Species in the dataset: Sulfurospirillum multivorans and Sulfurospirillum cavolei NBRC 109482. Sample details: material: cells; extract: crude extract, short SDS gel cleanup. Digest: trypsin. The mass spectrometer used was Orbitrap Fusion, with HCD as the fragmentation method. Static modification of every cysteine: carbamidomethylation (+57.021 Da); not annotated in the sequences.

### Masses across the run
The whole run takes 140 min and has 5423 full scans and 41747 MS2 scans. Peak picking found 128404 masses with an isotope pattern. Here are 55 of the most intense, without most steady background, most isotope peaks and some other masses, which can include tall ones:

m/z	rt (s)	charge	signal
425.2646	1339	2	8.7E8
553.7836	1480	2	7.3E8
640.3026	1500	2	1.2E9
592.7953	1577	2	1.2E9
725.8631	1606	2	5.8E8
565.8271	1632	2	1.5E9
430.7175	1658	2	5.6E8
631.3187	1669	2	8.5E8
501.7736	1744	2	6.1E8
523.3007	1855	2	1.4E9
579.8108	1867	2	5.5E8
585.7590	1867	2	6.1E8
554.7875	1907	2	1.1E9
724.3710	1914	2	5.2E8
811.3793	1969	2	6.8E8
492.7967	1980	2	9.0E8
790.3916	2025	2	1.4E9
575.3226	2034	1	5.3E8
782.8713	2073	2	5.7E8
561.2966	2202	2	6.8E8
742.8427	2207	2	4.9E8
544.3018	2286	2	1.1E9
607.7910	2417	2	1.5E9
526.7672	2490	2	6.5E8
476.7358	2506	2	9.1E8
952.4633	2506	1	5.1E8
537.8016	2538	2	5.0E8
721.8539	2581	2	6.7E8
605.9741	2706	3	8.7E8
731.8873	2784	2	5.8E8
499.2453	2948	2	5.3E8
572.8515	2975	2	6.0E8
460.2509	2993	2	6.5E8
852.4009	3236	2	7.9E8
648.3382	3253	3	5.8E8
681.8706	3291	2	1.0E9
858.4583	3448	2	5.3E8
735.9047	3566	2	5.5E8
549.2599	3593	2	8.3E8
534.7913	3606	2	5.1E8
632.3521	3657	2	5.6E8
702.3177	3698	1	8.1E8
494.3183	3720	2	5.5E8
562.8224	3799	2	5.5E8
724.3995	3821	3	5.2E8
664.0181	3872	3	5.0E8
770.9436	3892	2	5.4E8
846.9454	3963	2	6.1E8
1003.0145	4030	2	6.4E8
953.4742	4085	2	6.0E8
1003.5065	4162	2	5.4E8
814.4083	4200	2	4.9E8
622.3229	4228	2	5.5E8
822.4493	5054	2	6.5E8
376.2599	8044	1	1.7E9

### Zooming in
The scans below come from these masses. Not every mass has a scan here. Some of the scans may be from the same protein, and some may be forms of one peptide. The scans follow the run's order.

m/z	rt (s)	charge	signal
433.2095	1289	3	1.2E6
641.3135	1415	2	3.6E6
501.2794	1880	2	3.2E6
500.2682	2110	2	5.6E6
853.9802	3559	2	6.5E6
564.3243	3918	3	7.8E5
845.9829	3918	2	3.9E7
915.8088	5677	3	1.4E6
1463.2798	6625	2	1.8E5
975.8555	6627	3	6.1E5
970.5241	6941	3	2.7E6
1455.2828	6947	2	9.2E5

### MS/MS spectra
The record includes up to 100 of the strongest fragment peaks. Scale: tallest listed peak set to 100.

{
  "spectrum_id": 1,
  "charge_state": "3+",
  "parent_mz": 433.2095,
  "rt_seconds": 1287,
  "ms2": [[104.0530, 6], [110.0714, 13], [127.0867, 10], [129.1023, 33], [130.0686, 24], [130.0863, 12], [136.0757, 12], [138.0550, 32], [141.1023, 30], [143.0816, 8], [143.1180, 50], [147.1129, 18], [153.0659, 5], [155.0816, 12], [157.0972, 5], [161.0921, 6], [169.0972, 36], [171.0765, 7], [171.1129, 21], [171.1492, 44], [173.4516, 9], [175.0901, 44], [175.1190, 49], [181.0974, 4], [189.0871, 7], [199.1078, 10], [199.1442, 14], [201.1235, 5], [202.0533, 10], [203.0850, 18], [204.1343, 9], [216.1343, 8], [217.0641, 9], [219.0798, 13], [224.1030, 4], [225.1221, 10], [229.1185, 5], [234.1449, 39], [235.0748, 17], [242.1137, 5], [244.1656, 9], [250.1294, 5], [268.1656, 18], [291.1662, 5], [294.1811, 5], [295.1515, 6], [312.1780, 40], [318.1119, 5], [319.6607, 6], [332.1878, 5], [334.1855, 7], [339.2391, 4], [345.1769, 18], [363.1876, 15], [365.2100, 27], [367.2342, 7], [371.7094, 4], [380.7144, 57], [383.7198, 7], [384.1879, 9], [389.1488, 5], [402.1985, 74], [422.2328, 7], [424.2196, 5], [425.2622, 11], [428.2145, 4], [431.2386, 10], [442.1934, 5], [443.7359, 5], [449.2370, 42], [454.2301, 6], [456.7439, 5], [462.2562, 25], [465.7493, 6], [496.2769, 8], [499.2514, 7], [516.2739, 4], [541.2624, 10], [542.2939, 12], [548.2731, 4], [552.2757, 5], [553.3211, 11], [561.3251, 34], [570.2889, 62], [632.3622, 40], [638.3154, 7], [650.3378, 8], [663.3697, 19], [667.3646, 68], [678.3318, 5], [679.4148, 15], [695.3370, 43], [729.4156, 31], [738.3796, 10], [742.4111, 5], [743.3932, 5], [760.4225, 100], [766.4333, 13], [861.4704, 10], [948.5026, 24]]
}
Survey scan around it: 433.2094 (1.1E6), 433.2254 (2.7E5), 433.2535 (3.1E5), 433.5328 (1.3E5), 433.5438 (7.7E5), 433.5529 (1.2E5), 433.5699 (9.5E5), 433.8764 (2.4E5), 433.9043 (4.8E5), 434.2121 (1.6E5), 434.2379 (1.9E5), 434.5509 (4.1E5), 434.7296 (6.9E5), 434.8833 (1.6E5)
Call: MAM[+15.9949]STPTIHHR
Certainty: 80%
Other contenders: M[+15.9949]AMSTPTIHHR [20%]
These differ only in where the modification sits.
From: Aminotransferase (SMUL_2665, A0AA86ANF0)
Labelled peaks (top candidate): 104.0530 is imm(M), 110.0714 is imm(H), 175.0901 is a2, 175.1190 is y1, 203.0850 is b2, 225.1221 is y3++, 295.1515 is y2-NH3, 312.1780 is y2, 332.1878 is y5++, 371.7094 is y6-H2O++, 380.7144 is y6++, 422.2328 is y7-H2O++, 431.2386 is y7++, 449.2370 is y3, 465.7493 is y8-H2O++, 516.2739 is y9-CH4SO++, 548.2731 is y9++, 663.3697 is y5, 742.4111 is y6-H2O, 743.3932 is y6-NH3, 760.4225 is y6, 861.4704 is y7, 948.5026 is y8
Likely also present: KSDAPAPAVVESK, 3+, precursor 433.57. Ions: 147.1129 is y1, 216.1343 is b2, 234.1449 is y2, 363.1876 is y3, 402.1985 is b4, 462.2562 is y4, 499.2514 is b5, 561.3251 is y5, 570.2889 is b6, 632.3622 is y6, 729.4156 is y7, 738.3796 is b8

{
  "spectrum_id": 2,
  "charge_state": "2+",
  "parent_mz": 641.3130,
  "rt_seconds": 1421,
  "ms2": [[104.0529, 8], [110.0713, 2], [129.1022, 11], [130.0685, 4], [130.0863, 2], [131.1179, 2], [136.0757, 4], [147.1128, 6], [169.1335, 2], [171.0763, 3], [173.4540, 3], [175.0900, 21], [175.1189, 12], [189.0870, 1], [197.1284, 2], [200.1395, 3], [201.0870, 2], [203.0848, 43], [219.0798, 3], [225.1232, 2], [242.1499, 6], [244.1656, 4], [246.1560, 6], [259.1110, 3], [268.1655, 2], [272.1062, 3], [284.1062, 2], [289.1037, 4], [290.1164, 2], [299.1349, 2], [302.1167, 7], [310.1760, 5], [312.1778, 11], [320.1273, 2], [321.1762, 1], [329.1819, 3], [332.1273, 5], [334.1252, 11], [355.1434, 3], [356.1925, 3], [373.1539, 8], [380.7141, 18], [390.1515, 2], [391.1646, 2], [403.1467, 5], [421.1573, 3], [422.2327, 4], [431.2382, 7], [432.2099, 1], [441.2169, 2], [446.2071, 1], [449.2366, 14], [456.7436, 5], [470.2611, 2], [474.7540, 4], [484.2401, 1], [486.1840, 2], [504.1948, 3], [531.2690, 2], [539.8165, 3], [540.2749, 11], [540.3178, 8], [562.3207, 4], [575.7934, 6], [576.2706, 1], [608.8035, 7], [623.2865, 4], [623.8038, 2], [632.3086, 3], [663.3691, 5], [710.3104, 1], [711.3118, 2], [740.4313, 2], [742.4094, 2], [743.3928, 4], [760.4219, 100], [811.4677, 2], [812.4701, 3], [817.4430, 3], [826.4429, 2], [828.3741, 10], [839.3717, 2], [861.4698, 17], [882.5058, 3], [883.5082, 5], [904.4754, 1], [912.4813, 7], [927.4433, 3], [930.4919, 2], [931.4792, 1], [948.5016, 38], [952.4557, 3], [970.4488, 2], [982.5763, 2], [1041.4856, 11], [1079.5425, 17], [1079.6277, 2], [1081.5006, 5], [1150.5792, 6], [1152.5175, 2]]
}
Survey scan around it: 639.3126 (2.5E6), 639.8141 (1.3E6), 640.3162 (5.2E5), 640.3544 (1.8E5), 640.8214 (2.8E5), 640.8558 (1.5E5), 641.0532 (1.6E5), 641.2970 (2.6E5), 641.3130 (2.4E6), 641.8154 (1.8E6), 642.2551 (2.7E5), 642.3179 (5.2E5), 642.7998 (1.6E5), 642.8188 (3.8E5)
Call: MAMSTPTIHHR
Certainty: 99%
From: Aminotransferase (SMUL_2665, A0AA86ANF0)
Labelled peaks: 104.0529 is imm(M), 110.0713 is imm(H), 171.0763 is internal ST-H2O, 175.0900 is a2, 175.1189 is y1, 189.0870 is internal ST, 203.0848 is b2, 219.0798 is internal MS, 272.1062 is internal AMS-H2O, 290.1164 is internal AMS, 302.1167 is internal MST-H2O, 312.1778 is y2, 320.1273 is internal MST, 334.1252 is b3, 380.7141 is y6++, 391.1646 is internal AMST, 403.1467 is b4-H2O, 421.1573 is b4, 422.2327 is y7-H2O++, 431.2382 is y7++, 432.2099 is y3-NH3, 449.2366 is y3, 474.7540 is y8++, 504.1948 is b5-H2O, 531.2690 is y9-H2O++, 540.2749 is y9++, 562.3207 is y4, 575.7934 is y10++, 632.3086 is prec-H2O++, 663.3691 is y5, 742.4094 is y6-H2O, 743.3928 is y6-NH3, 760.4219 is y6, 861.4698 is y7, 930.4919 is y8-H2O, 931.4792 is y8-NH3, 948.5016 is y8, 970.4488 is b9, 1079.5425 is y9, 1150.5792 is y10

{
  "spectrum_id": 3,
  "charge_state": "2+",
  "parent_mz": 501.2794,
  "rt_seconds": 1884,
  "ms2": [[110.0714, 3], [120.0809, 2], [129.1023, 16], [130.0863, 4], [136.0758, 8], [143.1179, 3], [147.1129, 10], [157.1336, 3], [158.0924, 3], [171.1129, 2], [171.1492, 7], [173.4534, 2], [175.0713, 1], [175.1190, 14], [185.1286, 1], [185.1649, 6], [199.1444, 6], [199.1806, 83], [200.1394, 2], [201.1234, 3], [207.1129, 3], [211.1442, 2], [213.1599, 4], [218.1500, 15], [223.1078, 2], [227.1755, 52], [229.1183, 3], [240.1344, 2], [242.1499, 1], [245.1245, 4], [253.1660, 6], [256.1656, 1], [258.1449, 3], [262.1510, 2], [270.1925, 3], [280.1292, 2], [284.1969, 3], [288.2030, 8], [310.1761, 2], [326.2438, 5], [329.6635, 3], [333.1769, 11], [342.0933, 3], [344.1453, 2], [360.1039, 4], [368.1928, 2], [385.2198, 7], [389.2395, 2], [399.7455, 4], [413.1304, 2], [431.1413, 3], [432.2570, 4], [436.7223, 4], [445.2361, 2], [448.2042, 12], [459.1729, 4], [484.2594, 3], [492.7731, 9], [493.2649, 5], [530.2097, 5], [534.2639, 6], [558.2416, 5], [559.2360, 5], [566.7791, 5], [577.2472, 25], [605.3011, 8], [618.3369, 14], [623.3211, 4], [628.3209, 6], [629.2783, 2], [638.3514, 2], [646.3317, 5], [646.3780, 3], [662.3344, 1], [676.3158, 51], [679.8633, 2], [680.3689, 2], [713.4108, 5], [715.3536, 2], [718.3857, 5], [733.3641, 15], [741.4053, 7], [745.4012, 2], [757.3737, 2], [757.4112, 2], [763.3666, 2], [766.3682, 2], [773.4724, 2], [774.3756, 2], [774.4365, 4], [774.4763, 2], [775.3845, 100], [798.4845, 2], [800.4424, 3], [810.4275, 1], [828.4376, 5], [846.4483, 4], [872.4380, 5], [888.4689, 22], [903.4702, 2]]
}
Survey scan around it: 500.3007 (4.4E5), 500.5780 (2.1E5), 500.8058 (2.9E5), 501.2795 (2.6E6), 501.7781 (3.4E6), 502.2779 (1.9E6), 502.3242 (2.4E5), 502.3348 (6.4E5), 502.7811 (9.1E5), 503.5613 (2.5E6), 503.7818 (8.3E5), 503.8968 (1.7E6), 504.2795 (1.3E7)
Call: ILVVEDDAK
Certainty: 99%
From: Response regulator (SMUL_2798, A0AA86AQT8)
Labelled peaks: 129.1023 is y1-H2O, 130.0863 is y1-NH3, 147.1129 is y1, 171.1492 is internal VV-CO, 185.1649 is internal LV-CO, 199.1444 is internal VV, 199.1806 is a2, 200.1394 is y2-H2O, 201.1234 is y2-NH3, 213.1599 is internal LV, 218.1500 is y2, 227.1755 is b2, 229.1183 is internal VE, 326.2438 is b3, 333.1769 is y3, 342.0933 is internal EDD-H2O, 344.1453 is internal VED, 360.1039 is internal EDD, 431.1413 is internal EDDA, 448.2042 is y4, 459.1729 is internal VEDD, 559.2360 is y5-H2O, 577.2472 is y5, 676.3158 is y6, 757.3737 is y7-H2O, 775.3845 is y7, 888.4689 is y8
Likely also present: LRDWGISR, 2+, precursor 501.78. Ions: 175.1190 is y1, 262.1510 is y2, 270.1925 is b2, 385.2198 is b3, 432.2570 is y4, 618.3369 is y5, 628.3209 is b5, 733.3641 is y6, 741.4053 is b6, 828.4376 is b7

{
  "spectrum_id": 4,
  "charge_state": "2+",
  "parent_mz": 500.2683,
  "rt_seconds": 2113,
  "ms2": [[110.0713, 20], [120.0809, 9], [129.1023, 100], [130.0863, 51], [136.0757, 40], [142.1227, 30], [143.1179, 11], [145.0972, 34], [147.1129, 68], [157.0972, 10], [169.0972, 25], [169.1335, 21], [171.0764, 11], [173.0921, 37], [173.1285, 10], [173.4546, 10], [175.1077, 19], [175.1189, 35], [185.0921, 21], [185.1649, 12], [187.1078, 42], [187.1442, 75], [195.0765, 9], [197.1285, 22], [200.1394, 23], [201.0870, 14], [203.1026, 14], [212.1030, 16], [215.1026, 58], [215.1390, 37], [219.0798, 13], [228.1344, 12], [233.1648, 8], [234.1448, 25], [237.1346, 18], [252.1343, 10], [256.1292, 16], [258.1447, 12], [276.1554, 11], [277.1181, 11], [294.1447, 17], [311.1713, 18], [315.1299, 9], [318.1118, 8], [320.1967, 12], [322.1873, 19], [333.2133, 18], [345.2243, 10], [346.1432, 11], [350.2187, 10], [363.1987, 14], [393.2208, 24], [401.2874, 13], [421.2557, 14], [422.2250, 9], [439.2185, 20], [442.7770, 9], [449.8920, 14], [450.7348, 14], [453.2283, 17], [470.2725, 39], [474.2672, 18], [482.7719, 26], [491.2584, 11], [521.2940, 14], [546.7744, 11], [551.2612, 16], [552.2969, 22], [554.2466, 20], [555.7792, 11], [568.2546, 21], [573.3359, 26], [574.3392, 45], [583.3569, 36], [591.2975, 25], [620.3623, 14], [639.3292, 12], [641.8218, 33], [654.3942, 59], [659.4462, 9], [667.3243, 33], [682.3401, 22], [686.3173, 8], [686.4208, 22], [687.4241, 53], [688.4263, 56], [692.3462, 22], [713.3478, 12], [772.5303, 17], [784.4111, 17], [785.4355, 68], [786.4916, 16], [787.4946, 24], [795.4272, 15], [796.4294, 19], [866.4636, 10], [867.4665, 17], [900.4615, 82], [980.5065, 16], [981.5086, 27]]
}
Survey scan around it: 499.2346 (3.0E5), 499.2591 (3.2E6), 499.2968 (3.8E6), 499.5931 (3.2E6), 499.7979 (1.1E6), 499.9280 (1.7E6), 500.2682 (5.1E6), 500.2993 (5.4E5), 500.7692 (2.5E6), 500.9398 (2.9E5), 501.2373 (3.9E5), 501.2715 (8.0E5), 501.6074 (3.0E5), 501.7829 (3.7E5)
Call: VDMALHVSK
Certainty: 99%
From: Glyceraldehyde-3-phosphate dehydrogenase (gapA, A0AA86AL51)
Labelled peaks: 110.0713 is imm(H), 129.1023 is y1-H2O, 130.0863 is y1-NH3, 147.1129 is y1, 187.1078 is a2, 215.1026 is b2, 234.1448 is y2, 318.1118 is internal DMA, 322.1873 is internal ALH, 333.2133 is y3, 346.1432 is b3, 350.2187 is internal LHV, 393.2208 is y7++, 421.2557 is internal ALHV, 450.7348 is y8++, 453.2283 is internal MALH, 470.2725 is y4, 491.2584 is prec-H2O++, 583.3569 is y5, 639.3292 is a6, 654.3942 is y6, 667.3243 is b6, 785.4355 is y7, 900.4615 is y8

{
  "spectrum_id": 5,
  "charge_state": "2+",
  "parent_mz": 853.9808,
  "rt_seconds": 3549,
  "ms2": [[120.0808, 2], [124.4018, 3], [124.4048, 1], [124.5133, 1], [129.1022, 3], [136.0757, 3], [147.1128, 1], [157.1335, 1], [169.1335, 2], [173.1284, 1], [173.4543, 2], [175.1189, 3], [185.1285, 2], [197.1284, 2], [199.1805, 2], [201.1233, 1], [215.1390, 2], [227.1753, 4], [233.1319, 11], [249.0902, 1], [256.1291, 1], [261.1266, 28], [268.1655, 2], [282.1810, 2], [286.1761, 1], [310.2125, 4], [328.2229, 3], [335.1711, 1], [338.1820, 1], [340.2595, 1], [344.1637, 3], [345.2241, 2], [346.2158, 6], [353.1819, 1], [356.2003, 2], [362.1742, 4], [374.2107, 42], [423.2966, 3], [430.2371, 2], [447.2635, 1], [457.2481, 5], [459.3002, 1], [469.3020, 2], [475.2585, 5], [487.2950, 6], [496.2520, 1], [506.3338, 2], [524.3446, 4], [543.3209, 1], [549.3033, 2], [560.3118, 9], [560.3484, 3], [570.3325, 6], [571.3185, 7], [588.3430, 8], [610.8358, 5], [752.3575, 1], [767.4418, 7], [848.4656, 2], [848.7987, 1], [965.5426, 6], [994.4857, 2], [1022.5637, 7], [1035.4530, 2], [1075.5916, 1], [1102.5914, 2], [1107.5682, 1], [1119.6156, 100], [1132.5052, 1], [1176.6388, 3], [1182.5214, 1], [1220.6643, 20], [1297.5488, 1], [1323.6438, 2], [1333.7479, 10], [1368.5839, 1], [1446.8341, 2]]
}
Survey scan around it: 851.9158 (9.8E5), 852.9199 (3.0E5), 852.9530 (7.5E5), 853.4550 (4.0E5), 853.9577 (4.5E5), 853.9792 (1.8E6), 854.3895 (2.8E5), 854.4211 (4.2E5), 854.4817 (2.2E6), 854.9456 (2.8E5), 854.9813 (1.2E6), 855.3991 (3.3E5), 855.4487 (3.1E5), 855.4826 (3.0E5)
Call: M[+15.9949]LLLTPGPTPVPEAVR
Certainty: 99%
From: Aminotransferase (SMUL_2665, A0AA86ANF0)
Labelled peaks: 175.1189 is y1, 197.1284 is b2-CH4SO, 199.1805 is internal LL-CO, 215.1390 is internal LT, 227.1753 is internal LL, 233.1319 is a2, 256.1291 is internal TPG, 261.1266 is b2, 310.2125 is b3-CH4SO, 328.2229 is internal LLT, 340.2595 is internal LLL, 345.2241 is y3, 346.2158 is a3, 353.1819 is internal TPGP, 356.2003 is b3-H2O, 374.2107 is b3, 423.2966 is b4-CH4SO, 459.3002 is a4, 487.2950 is b4, 524.3446 is b5-CH4SO, 549.3033 is internal PGPTPV, 560.3118 is y11++, 560.3484 is a5, 570.3325 is b5-H2O, 571.3185 is y5, 588.3430 is b5, 610.8358 is y12++, 767.4418 is y7, 965.5426 is y9, 1022.5637 is y10, 1102.5914 is y11-NH3, 1119.6156 is y11, 1220.6643 is y12, 1333.7479 is y13, 1446.8341 is y14

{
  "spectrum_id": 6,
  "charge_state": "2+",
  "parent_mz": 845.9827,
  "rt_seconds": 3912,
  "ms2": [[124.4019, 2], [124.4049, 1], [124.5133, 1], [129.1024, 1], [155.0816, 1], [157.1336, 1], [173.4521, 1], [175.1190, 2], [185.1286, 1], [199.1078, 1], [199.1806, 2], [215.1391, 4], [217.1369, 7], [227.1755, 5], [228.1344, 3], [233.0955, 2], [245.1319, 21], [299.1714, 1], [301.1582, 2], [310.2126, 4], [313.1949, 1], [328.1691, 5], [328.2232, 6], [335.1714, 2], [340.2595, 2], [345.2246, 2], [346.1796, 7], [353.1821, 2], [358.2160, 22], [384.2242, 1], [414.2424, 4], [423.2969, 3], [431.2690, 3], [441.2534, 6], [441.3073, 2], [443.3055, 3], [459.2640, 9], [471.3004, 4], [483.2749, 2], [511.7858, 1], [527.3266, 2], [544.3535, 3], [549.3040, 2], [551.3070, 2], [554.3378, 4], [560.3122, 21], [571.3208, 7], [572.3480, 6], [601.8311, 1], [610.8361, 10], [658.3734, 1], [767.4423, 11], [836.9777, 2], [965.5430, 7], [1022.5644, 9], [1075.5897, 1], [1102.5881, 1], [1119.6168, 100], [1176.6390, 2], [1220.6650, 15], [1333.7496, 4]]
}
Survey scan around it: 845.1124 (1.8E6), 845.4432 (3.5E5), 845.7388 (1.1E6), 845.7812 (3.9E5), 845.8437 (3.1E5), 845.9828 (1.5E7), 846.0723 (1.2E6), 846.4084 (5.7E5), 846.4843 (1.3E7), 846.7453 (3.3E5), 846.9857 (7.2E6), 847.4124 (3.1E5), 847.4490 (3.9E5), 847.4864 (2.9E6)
Against scan 5, the neutral mass is about 16.00 Da lighter. Shared peaks include scan 5's y7, y9, y10, y11, y11++, y12, y12++ and y13. Moved by the same mass: scan 5's b2 to 245.1319, b3 to 358.2160, b4 to 471.3004, b5 to 572.3480.
Call: MLLLTPGPTPVPEAVR
Certainty: 99%
From: Aminotransferase (SMUL_2665, A0AA86ANF0)
Labelled peaks: 155.0816 is internal PG, 175.1190 is y1, 199.1078 is internal TP, 199.1806 is internal LL-CO, 215.1391 is internal LT, 217.1369 is a2, 227.1755 is internal LL, 245.1319 is b2, 310.2126 is internal LLT-H2O, 328.2232 is internal LLT, 340.2595 is internal LLL, 345.2246 is y3, 353.1821 is internal TPGP, 358.2160 is b3, 441.3073 is internal LLLT, 443.3055 is a4, 471.3004 is b4, 483.2749 is y9++, 511.7858 is y10++, 544.3535 is a5, 549.3040 is internal PGPTPV, 551.3070 is y11-H2O++, 554.3378 is b5-H2O, 560.3122 is y11++, 571.3208 is y5, 572.3480 is b5, 601.8311 is y12-H2O++, 610.8361 is y12++, 658.3734 is y13-H2O++, 767.4423 is y7, 836.9777 is prec-H2O++, 965.5430 is y9, 1022.5644 is y10, 1102.5881 is y11-NH3, 1119.6168 is y11, 1220.6650 is y12, 1333.7496 is y13

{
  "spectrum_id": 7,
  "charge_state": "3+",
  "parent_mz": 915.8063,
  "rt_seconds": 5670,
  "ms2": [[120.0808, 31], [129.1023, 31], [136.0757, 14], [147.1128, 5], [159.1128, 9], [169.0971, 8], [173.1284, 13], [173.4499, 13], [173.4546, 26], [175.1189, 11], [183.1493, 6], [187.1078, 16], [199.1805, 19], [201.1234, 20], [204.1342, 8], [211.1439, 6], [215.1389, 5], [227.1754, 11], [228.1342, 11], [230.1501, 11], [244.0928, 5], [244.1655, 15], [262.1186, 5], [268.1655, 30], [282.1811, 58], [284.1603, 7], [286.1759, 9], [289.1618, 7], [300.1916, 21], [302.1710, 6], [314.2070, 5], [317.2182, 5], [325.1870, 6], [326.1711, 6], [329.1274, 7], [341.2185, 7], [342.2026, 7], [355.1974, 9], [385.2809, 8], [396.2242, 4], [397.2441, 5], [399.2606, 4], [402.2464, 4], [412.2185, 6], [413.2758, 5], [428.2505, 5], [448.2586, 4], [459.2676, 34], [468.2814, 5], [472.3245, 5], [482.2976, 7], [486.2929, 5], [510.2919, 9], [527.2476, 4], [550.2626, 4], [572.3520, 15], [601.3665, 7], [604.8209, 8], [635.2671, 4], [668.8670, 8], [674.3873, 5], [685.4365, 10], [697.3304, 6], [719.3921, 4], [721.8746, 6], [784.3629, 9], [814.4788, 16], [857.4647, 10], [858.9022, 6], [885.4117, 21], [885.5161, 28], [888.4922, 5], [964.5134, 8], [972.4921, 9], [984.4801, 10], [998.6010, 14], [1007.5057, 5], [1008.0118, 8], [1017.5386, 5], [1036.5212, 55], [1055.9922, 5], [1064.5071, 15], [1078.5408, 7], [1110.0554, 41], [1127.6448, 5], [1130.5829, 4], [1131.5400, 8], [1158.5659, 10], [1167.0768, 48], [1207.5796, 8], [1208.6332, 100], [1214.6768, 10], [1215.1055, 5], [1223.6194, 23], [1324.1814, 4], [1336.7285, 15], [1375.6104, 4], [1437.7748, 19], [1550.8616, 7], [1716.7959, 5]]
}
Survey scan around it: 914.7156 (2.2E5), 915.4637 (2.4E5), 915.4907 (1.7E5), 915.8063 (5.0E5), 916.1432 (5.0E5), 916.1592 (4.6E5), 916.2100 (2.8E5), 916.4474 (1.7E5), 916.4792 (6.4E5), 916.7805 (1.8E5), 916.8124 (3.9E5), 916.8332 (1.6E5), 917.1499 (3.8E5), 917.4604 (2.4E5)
Call: VSLLNFGADDYLTKPFSFEELLAR
Certainty: 99%
From: Response regulator (SMUL_2798, A0AA86AQT8)
Labelled peaks: 120.0808 is imm(F), 136.0757 is imm(Y), 159.1128 is a2, 169.0971 is b2-H2O, 173.1284 is internal SL-CO, 175.1189 is y1, 187.1078 is b2, 199.1805 is internal LL-CO, 201.1234 is internal SL, 215.1389 is internal LT, 227.1754 is internal LL, 228.1342 is internal LN, 230.1501 is internal TK, 244.0928 is internal GAD, 262.1186 is internal NF, 282.1811 is b3-H2O, 300.1916 is b3, 314.2070 is internal SLL, 341.2185 is internal LLN, 385.2809 is a4, 413.2758 is b4, 428.2505 is internal SLLN, 472.3245 is y4, 510.2919 is b5-NH3, 601.3665 is y5, 604.8209 is y10++, 668.8670 is y11++, 674.3873 is b6, 719.3921 is y12++, 857.4647 is y14++, 964.5134 is y8, 972.4921 is y16++, 1008.0118 is y17++, 1036.5212 is y18++, 1110.0554 is y19++, 1158.5659 is y20-NH3++, 1167.0768 is y20++, 1208.6332 is y10, 1215.1055 is y21-NH3++, 1223.6194 is y21++, 1336.7285 is y11, 1437.7748 is y12, 1550.8616 is y13

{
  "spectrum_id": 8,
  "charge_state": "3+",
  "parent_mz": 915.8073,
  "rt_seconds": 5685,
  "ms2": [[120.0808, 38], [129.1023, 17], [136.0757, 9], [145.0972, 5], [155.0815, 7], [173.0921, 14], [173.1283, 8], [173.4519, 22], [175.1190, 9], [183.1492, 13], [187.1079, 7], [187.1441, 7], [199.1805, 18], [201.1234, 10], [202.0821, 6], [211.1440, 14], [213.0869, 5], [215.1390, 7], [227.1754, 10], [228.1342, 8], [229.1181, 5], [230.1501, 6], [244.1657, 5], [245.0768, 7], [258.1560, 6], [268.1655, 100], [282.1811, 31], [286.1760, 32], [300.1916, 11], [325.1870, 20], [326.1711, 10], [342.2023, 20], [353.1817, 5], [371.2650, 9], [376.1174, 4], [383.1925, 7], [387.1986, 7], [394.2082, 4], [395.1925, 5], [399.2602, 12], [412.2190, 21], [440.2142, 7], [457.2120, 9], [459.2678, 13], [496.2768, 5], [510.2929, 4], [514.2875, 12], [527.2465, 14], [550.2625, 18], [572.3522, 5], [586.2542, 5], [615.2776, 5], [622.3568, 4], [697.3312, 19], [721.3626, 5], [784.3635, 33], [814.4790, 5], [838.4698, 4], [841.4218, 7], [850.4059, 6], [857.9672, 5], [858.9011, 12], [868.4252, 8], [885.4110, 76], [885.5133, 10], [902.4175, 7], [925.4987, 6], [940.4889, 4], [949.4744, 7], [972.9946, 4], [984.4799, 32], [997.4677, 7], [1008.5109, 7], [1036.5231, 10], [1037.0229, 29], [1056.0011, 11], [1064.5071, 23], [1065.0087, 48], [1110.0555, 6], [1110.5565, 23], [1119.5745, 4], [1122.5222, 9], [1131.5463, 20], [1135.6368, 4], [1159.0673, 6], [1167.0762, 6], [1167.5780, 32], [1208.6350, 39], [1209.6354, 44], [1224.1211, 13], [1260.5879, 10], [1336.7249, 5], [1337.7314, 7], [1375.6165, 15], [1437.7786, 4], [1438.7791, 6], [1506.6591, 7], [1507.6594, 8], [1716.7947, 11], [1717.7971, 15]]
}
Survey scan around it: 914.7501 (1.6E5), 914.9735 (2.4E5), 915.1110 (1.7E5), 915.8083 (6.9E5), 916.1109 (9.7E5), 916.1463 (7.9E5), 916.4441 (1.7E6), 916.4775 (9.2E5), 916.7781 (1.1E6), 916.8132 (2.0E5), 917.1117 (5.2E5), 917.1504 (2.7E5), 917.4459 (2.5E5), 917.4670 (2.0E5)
Same precursor as scan 7 and at about the same time. The peaks in common include scan 7's b3, y1, y10, y11, y12, y18++, y19++ and y20++.
Call: VSLLNFGADDYLTKPFSFEELLAR
Certainty: 90%
From: Response regulator (SMUL_2798, A0AA86AQT8)
Labelled peaks: 120.0808 is imm(F), 136.0757 is imm(Y), 175.1190 is y1, 187.1079 is b2, 282.1811 is b3-H2O, 300.1916 is b3, 510.2929 is b5-NH3, 1008.5109 is b18++, 1036.5231 is y18++, 1110.0555 is y19++, 1167.0762 is y20++, 1208.6350 is y10, 1209.6354 is y10 13C, 1336.7249 is y11, 1337.7314 is y11 13C, 1437.7786 is y12, 1438.7791 is y12 13C

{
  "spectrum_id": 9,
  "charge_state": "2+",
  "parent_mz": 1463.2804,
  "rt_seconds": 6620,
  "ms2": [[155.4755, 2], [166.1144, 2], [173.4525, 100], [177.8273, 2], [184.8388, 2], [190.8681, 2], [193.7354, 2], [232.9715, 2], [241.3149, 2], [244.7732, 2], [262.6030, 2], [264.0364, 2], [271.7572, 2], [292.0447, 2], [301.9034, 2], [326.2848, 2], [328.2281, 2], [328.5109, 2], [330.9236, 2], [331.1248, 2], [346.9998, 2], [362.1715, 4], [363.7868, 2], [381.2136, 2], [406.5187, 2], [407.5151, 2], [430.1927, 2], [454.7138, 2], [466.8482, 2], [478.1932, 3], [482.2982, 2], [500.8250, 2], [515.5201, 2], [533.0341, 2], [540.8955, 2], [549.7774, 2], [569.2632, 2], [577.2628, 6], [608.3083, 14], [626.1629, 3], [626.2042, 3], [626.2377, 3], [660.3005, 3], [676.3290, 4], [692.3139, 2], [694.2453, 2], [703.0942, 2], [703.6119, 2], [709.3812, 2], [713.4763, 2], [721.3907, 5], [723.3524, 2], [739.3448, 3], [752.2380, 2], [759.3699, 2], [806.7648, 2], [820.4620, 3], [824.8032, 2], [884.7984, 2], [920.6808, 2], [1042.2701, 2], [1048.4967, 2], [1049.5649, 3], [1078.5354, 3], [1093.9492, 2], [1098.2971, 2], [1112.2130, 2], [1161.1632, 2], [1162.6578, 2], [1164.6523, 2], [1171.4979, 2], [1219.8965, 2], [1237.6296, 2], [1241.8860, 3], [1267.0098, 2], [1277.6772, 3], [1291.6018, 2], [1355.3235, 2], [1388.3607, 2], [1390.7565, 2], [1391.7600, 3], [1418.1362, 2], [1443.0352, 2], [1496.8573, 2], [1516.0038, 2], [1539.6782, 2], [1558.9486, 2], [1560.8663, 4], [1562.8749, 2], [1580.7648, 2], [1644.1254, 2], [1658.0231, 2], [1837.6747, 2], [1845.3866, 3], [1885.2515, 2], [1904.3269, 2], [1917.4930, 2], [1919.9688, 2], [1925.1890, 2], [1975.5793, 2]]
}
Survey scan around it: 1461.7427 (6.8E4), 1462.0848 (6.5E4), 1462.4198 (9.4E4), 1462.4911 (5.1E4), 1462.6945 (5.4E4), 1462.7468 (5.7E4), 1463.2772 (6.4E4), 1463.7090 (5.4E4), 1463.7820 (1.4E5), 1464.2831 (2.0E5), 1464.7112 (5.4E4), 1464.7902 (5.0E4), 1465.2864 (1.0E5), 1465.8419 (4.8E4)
Call: VSQDFVTSTLSSIVALDLTQVIGGTM[+15.9949]VK
Certainty: 90%
From: Glyceraldehyde-3-phosphate dehydrogenase (gapA, A0AA86AL51)
Labelled peaks: 430.1927 is b4, 577.2628 is b5, 608.3083 is y6, 676.3290 is b6, 721.3907 is y7, 759.3699 is b7-H2O, 820.4620 is y8, 1049.5649 is y10, 1078.5354 is b10, 1162.6578 is y11, 1277.6772 is y12, 1390.7565 is y13, 1391.7600 is y13 13C, 1560.8663 is y15

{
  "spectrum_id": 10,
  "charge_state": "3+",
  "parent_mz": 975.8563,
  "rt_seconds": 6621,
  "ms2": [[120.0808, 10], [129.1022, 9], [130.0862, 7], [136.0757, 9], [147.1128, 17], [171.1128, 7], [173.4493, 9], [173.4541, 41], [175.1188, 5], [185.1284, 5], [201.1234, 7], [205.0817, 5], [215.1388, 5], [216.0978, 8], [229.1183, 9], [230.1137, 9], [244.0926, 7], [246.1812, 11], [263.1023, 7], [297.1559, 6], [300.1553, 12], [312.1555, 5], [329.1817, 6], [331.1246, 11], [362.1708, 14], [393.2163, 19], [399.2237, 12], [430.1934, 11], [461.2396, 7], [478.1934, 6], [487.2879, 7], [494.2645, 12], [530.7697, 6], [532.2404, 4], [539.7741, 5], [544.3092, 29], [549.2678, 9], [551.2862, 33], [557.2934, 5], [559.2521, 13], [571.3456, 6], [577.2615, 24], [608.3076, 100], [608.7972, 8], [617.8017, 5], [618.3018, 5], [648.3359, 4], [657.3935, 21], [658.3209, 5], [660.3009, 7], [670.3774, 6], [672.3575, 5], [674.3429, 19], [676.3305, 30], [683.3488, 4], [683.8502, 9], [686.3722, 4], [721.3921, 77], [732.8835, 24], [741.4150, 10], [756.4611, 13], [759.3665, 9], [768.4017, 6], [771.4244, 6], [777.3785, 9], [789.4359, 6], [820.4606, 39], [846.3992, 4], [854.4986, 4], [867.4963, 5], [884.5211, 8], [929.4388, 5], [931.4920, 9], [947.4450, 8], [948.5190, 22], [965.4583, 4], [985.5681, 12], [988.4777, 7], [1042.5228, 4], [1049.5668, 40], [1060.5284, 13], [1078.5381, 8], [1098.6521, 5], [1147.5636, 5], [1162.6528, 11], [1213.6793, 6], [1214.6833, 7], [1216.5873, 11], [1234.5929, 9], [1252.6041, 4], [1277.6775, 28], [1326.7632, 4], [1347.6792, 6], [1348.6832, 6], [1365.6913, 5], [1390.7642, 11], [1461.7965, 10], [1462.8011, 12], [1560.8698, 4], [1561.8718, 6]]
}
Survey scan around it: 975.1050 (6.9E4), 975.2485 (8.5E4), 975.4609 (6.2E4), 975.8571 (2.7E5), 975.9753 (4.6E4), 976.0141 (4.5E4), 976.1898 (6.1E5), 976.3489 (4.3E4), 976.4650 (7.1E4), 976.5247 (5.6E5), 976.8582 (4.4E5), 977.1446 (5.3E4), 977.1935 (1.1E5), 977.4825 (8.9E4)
The same neutral mass as scan 9, at another charge and at about the same time. The peaks in common include that scan's y6, y7, y8, y10, y11, y12, y13 and y15.
Call: VSQDFVTSTLSSIVALDLTQVIGGTM[+15.9949]VK
Certainty: 99%
From: Glyceraldehyde-3-phosphate dehydrogenase (gapA, A0AA86AL51)
Labelled peaks: 120.0808 is imm(F), 129.1022 is y1-H2O, 130.0862 is y1-NH3, 147.1128 is y1, 171.1128 is internal VA, 185.1284 is internal AL, 201.1234 is internal VT, 215.1388 is internal TL, 216.0978 is internal SQ, 229.1183 is internal LD, 230.1137 is internal TQ, 244.0926 is internal QD, 246.1812 is y2, 263.1023 is internal DF, 297.1559 is b3-H2O, 300.1553 is internal ALD, 329.1817 is internal TQV, 331.1246 is internal SQD, 362.1708 is internal DFV, 393.2163 is y3, 399.2237 is internal VALD, 430.1934 is b4, 478.1934 is internal SQDF, 487.2879 is y5-CH4SO, 494.2645 is y4, 544.3092 is y6-CH4SO, 549.2678 is a5, 551.2862 is y5, 559.2521 is b5-H2O, 577.2615 is b5, 608.3076 is y6, 648.3359 is a6, 657.3935 is y7-CH4SO, 658.3209 is b6-H2O, 676.3305 is b6, 721.3921 is y7, 756.4611 is y8-CH4SO, 759.3665 is b7-H2O, 777.3785 is b7, 820.4606 is y8, 846.3992 is b8-H2O, 884.5211 is y9-CH4SO, 931.4920 is y9-NH3, 947.4450 is b9-H2O, 948.5190 is y9, 965.4583 is b9, 985.5681 is y10-CH4SO, 1049.5668 is y10, 1060.5284 is b10-H2O, 1078.5381 is b10, 1098.6521 is y11-CH4SO, 1147.5636 is b11-H2O, 1162.6528 is y11, 1213.6793 is y12-CH4SO, 1214.6833 is y12-CH4SO 13C, 1234.5929 is b12-H2O, 1252.6041 is b12, 1277.6775 is y12, 1326.7632 is y13-CH4SO, 1347.6792 is b13-H2O, 1348.6832 is b13-H2O 13C, 1365.6913 is b13, 1390.7642 is y13, 1461.7965 is y14, 1462.8011 is y14 13C, 1560.8698 is y15, 1561.8718 is y15 13C

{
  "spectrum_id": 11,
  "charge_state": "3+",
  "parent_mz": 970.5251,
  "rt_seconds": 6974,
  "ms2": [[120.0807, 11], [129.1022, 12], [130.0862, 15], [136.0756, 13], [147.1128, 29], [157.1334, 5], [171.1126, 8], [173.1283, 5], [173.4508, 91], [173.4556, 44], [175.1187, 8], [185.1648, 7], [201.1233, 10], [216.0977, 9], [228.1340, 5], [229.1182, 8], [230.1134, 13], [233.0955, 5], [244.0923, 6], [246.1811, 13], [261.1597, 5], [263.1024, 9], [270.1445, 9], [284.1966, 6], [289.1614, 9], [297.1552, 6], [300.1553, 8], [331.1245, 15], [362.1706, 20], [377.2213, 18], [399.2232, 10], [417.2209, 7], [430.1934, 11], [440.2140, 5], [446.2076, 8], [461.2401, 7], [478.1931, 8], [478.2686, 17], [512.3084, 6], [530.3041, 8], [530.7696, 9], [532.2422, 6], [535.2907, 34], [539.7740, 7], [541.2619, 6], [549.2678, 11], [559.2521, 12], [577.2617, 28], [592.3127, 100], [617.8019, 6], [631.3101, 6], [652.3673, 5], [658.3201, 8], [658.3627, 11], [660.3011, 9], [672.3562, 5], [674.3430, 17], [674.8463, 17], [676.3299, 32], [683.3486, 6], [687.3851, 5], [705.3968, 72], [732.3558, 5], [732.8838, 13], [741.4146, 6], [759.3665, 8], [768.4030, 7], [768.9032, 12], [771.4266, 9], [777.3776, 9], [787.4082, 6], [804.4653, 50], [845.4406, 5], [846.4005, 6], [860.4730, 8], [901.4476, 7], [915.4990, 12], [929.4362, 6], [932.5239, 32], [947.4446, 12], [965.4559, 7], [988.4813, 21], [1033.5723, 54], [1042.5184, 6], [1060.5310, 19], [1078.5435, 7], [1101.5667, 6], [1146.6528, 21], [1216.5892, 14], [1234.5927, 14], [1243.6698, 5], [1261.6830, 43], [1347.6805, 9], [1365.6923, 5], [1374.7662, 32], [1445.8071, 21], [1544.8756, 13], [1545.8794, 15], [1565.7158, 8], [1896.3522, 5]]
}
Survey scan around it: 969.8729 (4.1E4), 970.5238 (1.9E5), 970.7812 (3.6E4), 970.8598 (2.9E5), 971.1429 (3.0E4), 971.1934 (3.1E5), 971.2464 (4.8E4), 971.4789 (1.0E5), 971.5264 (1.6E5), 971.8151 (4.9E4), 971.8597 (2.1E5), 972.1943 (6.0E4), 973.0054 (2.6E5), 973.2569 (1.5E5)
Against scan 9, this peptide measures about 15.99 Da lighter. Shared peaks include scan 9's b4, b5, b6 and b10. Shifted by that mass: that scan's y6 to 592.3127, y7 to 705.3968, y8 to 804.4653, y10 to 1033.5723, y11 to 1146.6528.
Call: VSQDFVTSTLSSIVALDLTQVIGGTMVK
Certainty: 99%
From: Glyceraldehyde-3-phosphate dehydrogenase (gapA, A0AA86AL51)
Labelled peaks: 120.0807 is imm(F), 129.1022 is y1-H2O, 130.0862 is y1-NH3, 147.1128 is y1, 171.1126 is internal VA, 173.1283 is internal VT-CO, 201.1233 is internal VT, 216.0977 is internal SQ, 228.1340 is internal QV, 229.1182 is internal LD, 230.1134 is internal TQ, 233.0955 is internal TM, 244.0923 is internal QD, 246.1811 is y2, 263.1024 is internal DF, 284.1966 is internal IVA, 297.1552 is b3-H2O, 300.1553 is internal ALD, 331.1245 is internal SQD, 362.1706 is internal DFV, 377.2213 is y3, 399.2232 is internal VALD, 430.1934 is b4, 461.2401 is y4-NH3, 478.1931 is internal SQDF, 478.2686 is y4, 535.2907 is y5, 549.2678 is a5, 559.2521 is b5-H2O, 577.2617 is b5, 592.3127 is y6, 658.3201 is b6-H2O, 676.3299 is b6, 687.3851 is y7-H2O, 705.3968 is y7, 759.3665 is b7-H2O, 777.3776 is b7, 804.4653 is y8, 846.4005 is b8-H2O, 915.4990 is y9-NH3, 932.5239 is y9, 947.4446 is b9-H2O, 965.4559 is b9, 1033.5723 is y10, 1060.5310 is b10-H2O, 1078.5435 is b10, 1146.6528 is y11, 1234.5927 is b12-H2O, 1243.6698 is y12-H2O, 1261.6830 is y12, 1347.6805 is b13-H2O, 1365.6923 is b13, 1374.7662 is y13, 1445.8071 is y14, 1544.8756 is y15, 1545.8794 is y15 13C

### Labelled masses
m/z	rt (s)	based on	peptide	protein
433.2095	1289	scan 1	MAM[+15.9949]STPTIHHR (site uncertain)	Aminotransferase (A0AA86ANF0)
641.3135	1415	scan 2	MAMSTPTIHHR	Aminotransferase (A0AA86ANF0)
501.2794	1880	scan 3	ILVVEDDAK	Response regulator (A0AA86AQT8)
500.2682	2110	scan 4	VDMALHVSK	gapA
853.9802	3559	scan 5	M[+15.9949]LLLTPGPTPVPEAVR	Aminotransferase (A0AA86ANF0)
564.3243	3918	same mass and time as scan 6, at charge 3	MLLLTPGPTPVPEAVR	Aminotransferase (A0AA86ANF0)
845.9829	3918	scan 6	MLLLTPGPTPVPEAVR	Aminotransferase (A0AA86ANF0)
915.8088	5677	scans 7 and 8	VSLLNFGADDYLTKPFSFEELLAR	Response regulator (A0AA86AQT8)
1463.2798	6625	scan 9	VSQDFVTSTLSSIVALDLTQVIGGTM[+15.9949]VK	gapA
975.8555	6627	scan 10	VSQDFVTSTLSSIVALDLTQVIGGTM[+15.9949]VK	gapA
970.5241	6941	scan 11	VSQDFVTSTLSSIVALDLTQVIGGTMVK	gapA
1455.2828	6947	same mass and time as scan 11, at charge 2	VSQDFVTSTLSSIVALDLTQVIGGTMVK	gapA

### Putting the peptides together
- Scans 1, 2, 5 and 6: 2 peptides of Aminotransferase (SMUL_2665, A0AA86ANF0). These scans cover residues 1-27 of its 369 residues.
- Scans 3, 7 and 8: 2 peptides of Response regulator (SMUL_2798, A0AA86AQT8). These scans cover residues 3-11 and 88-111 of its 224 residues.
- Scans 4, 9, 10 and 11: 2 peptides of Glyceraldehyde-3-phosphate dehydrogenase (gapA, A0AA86AL51). These scans cover residues 281-308 and 324-332 of its 332 residues.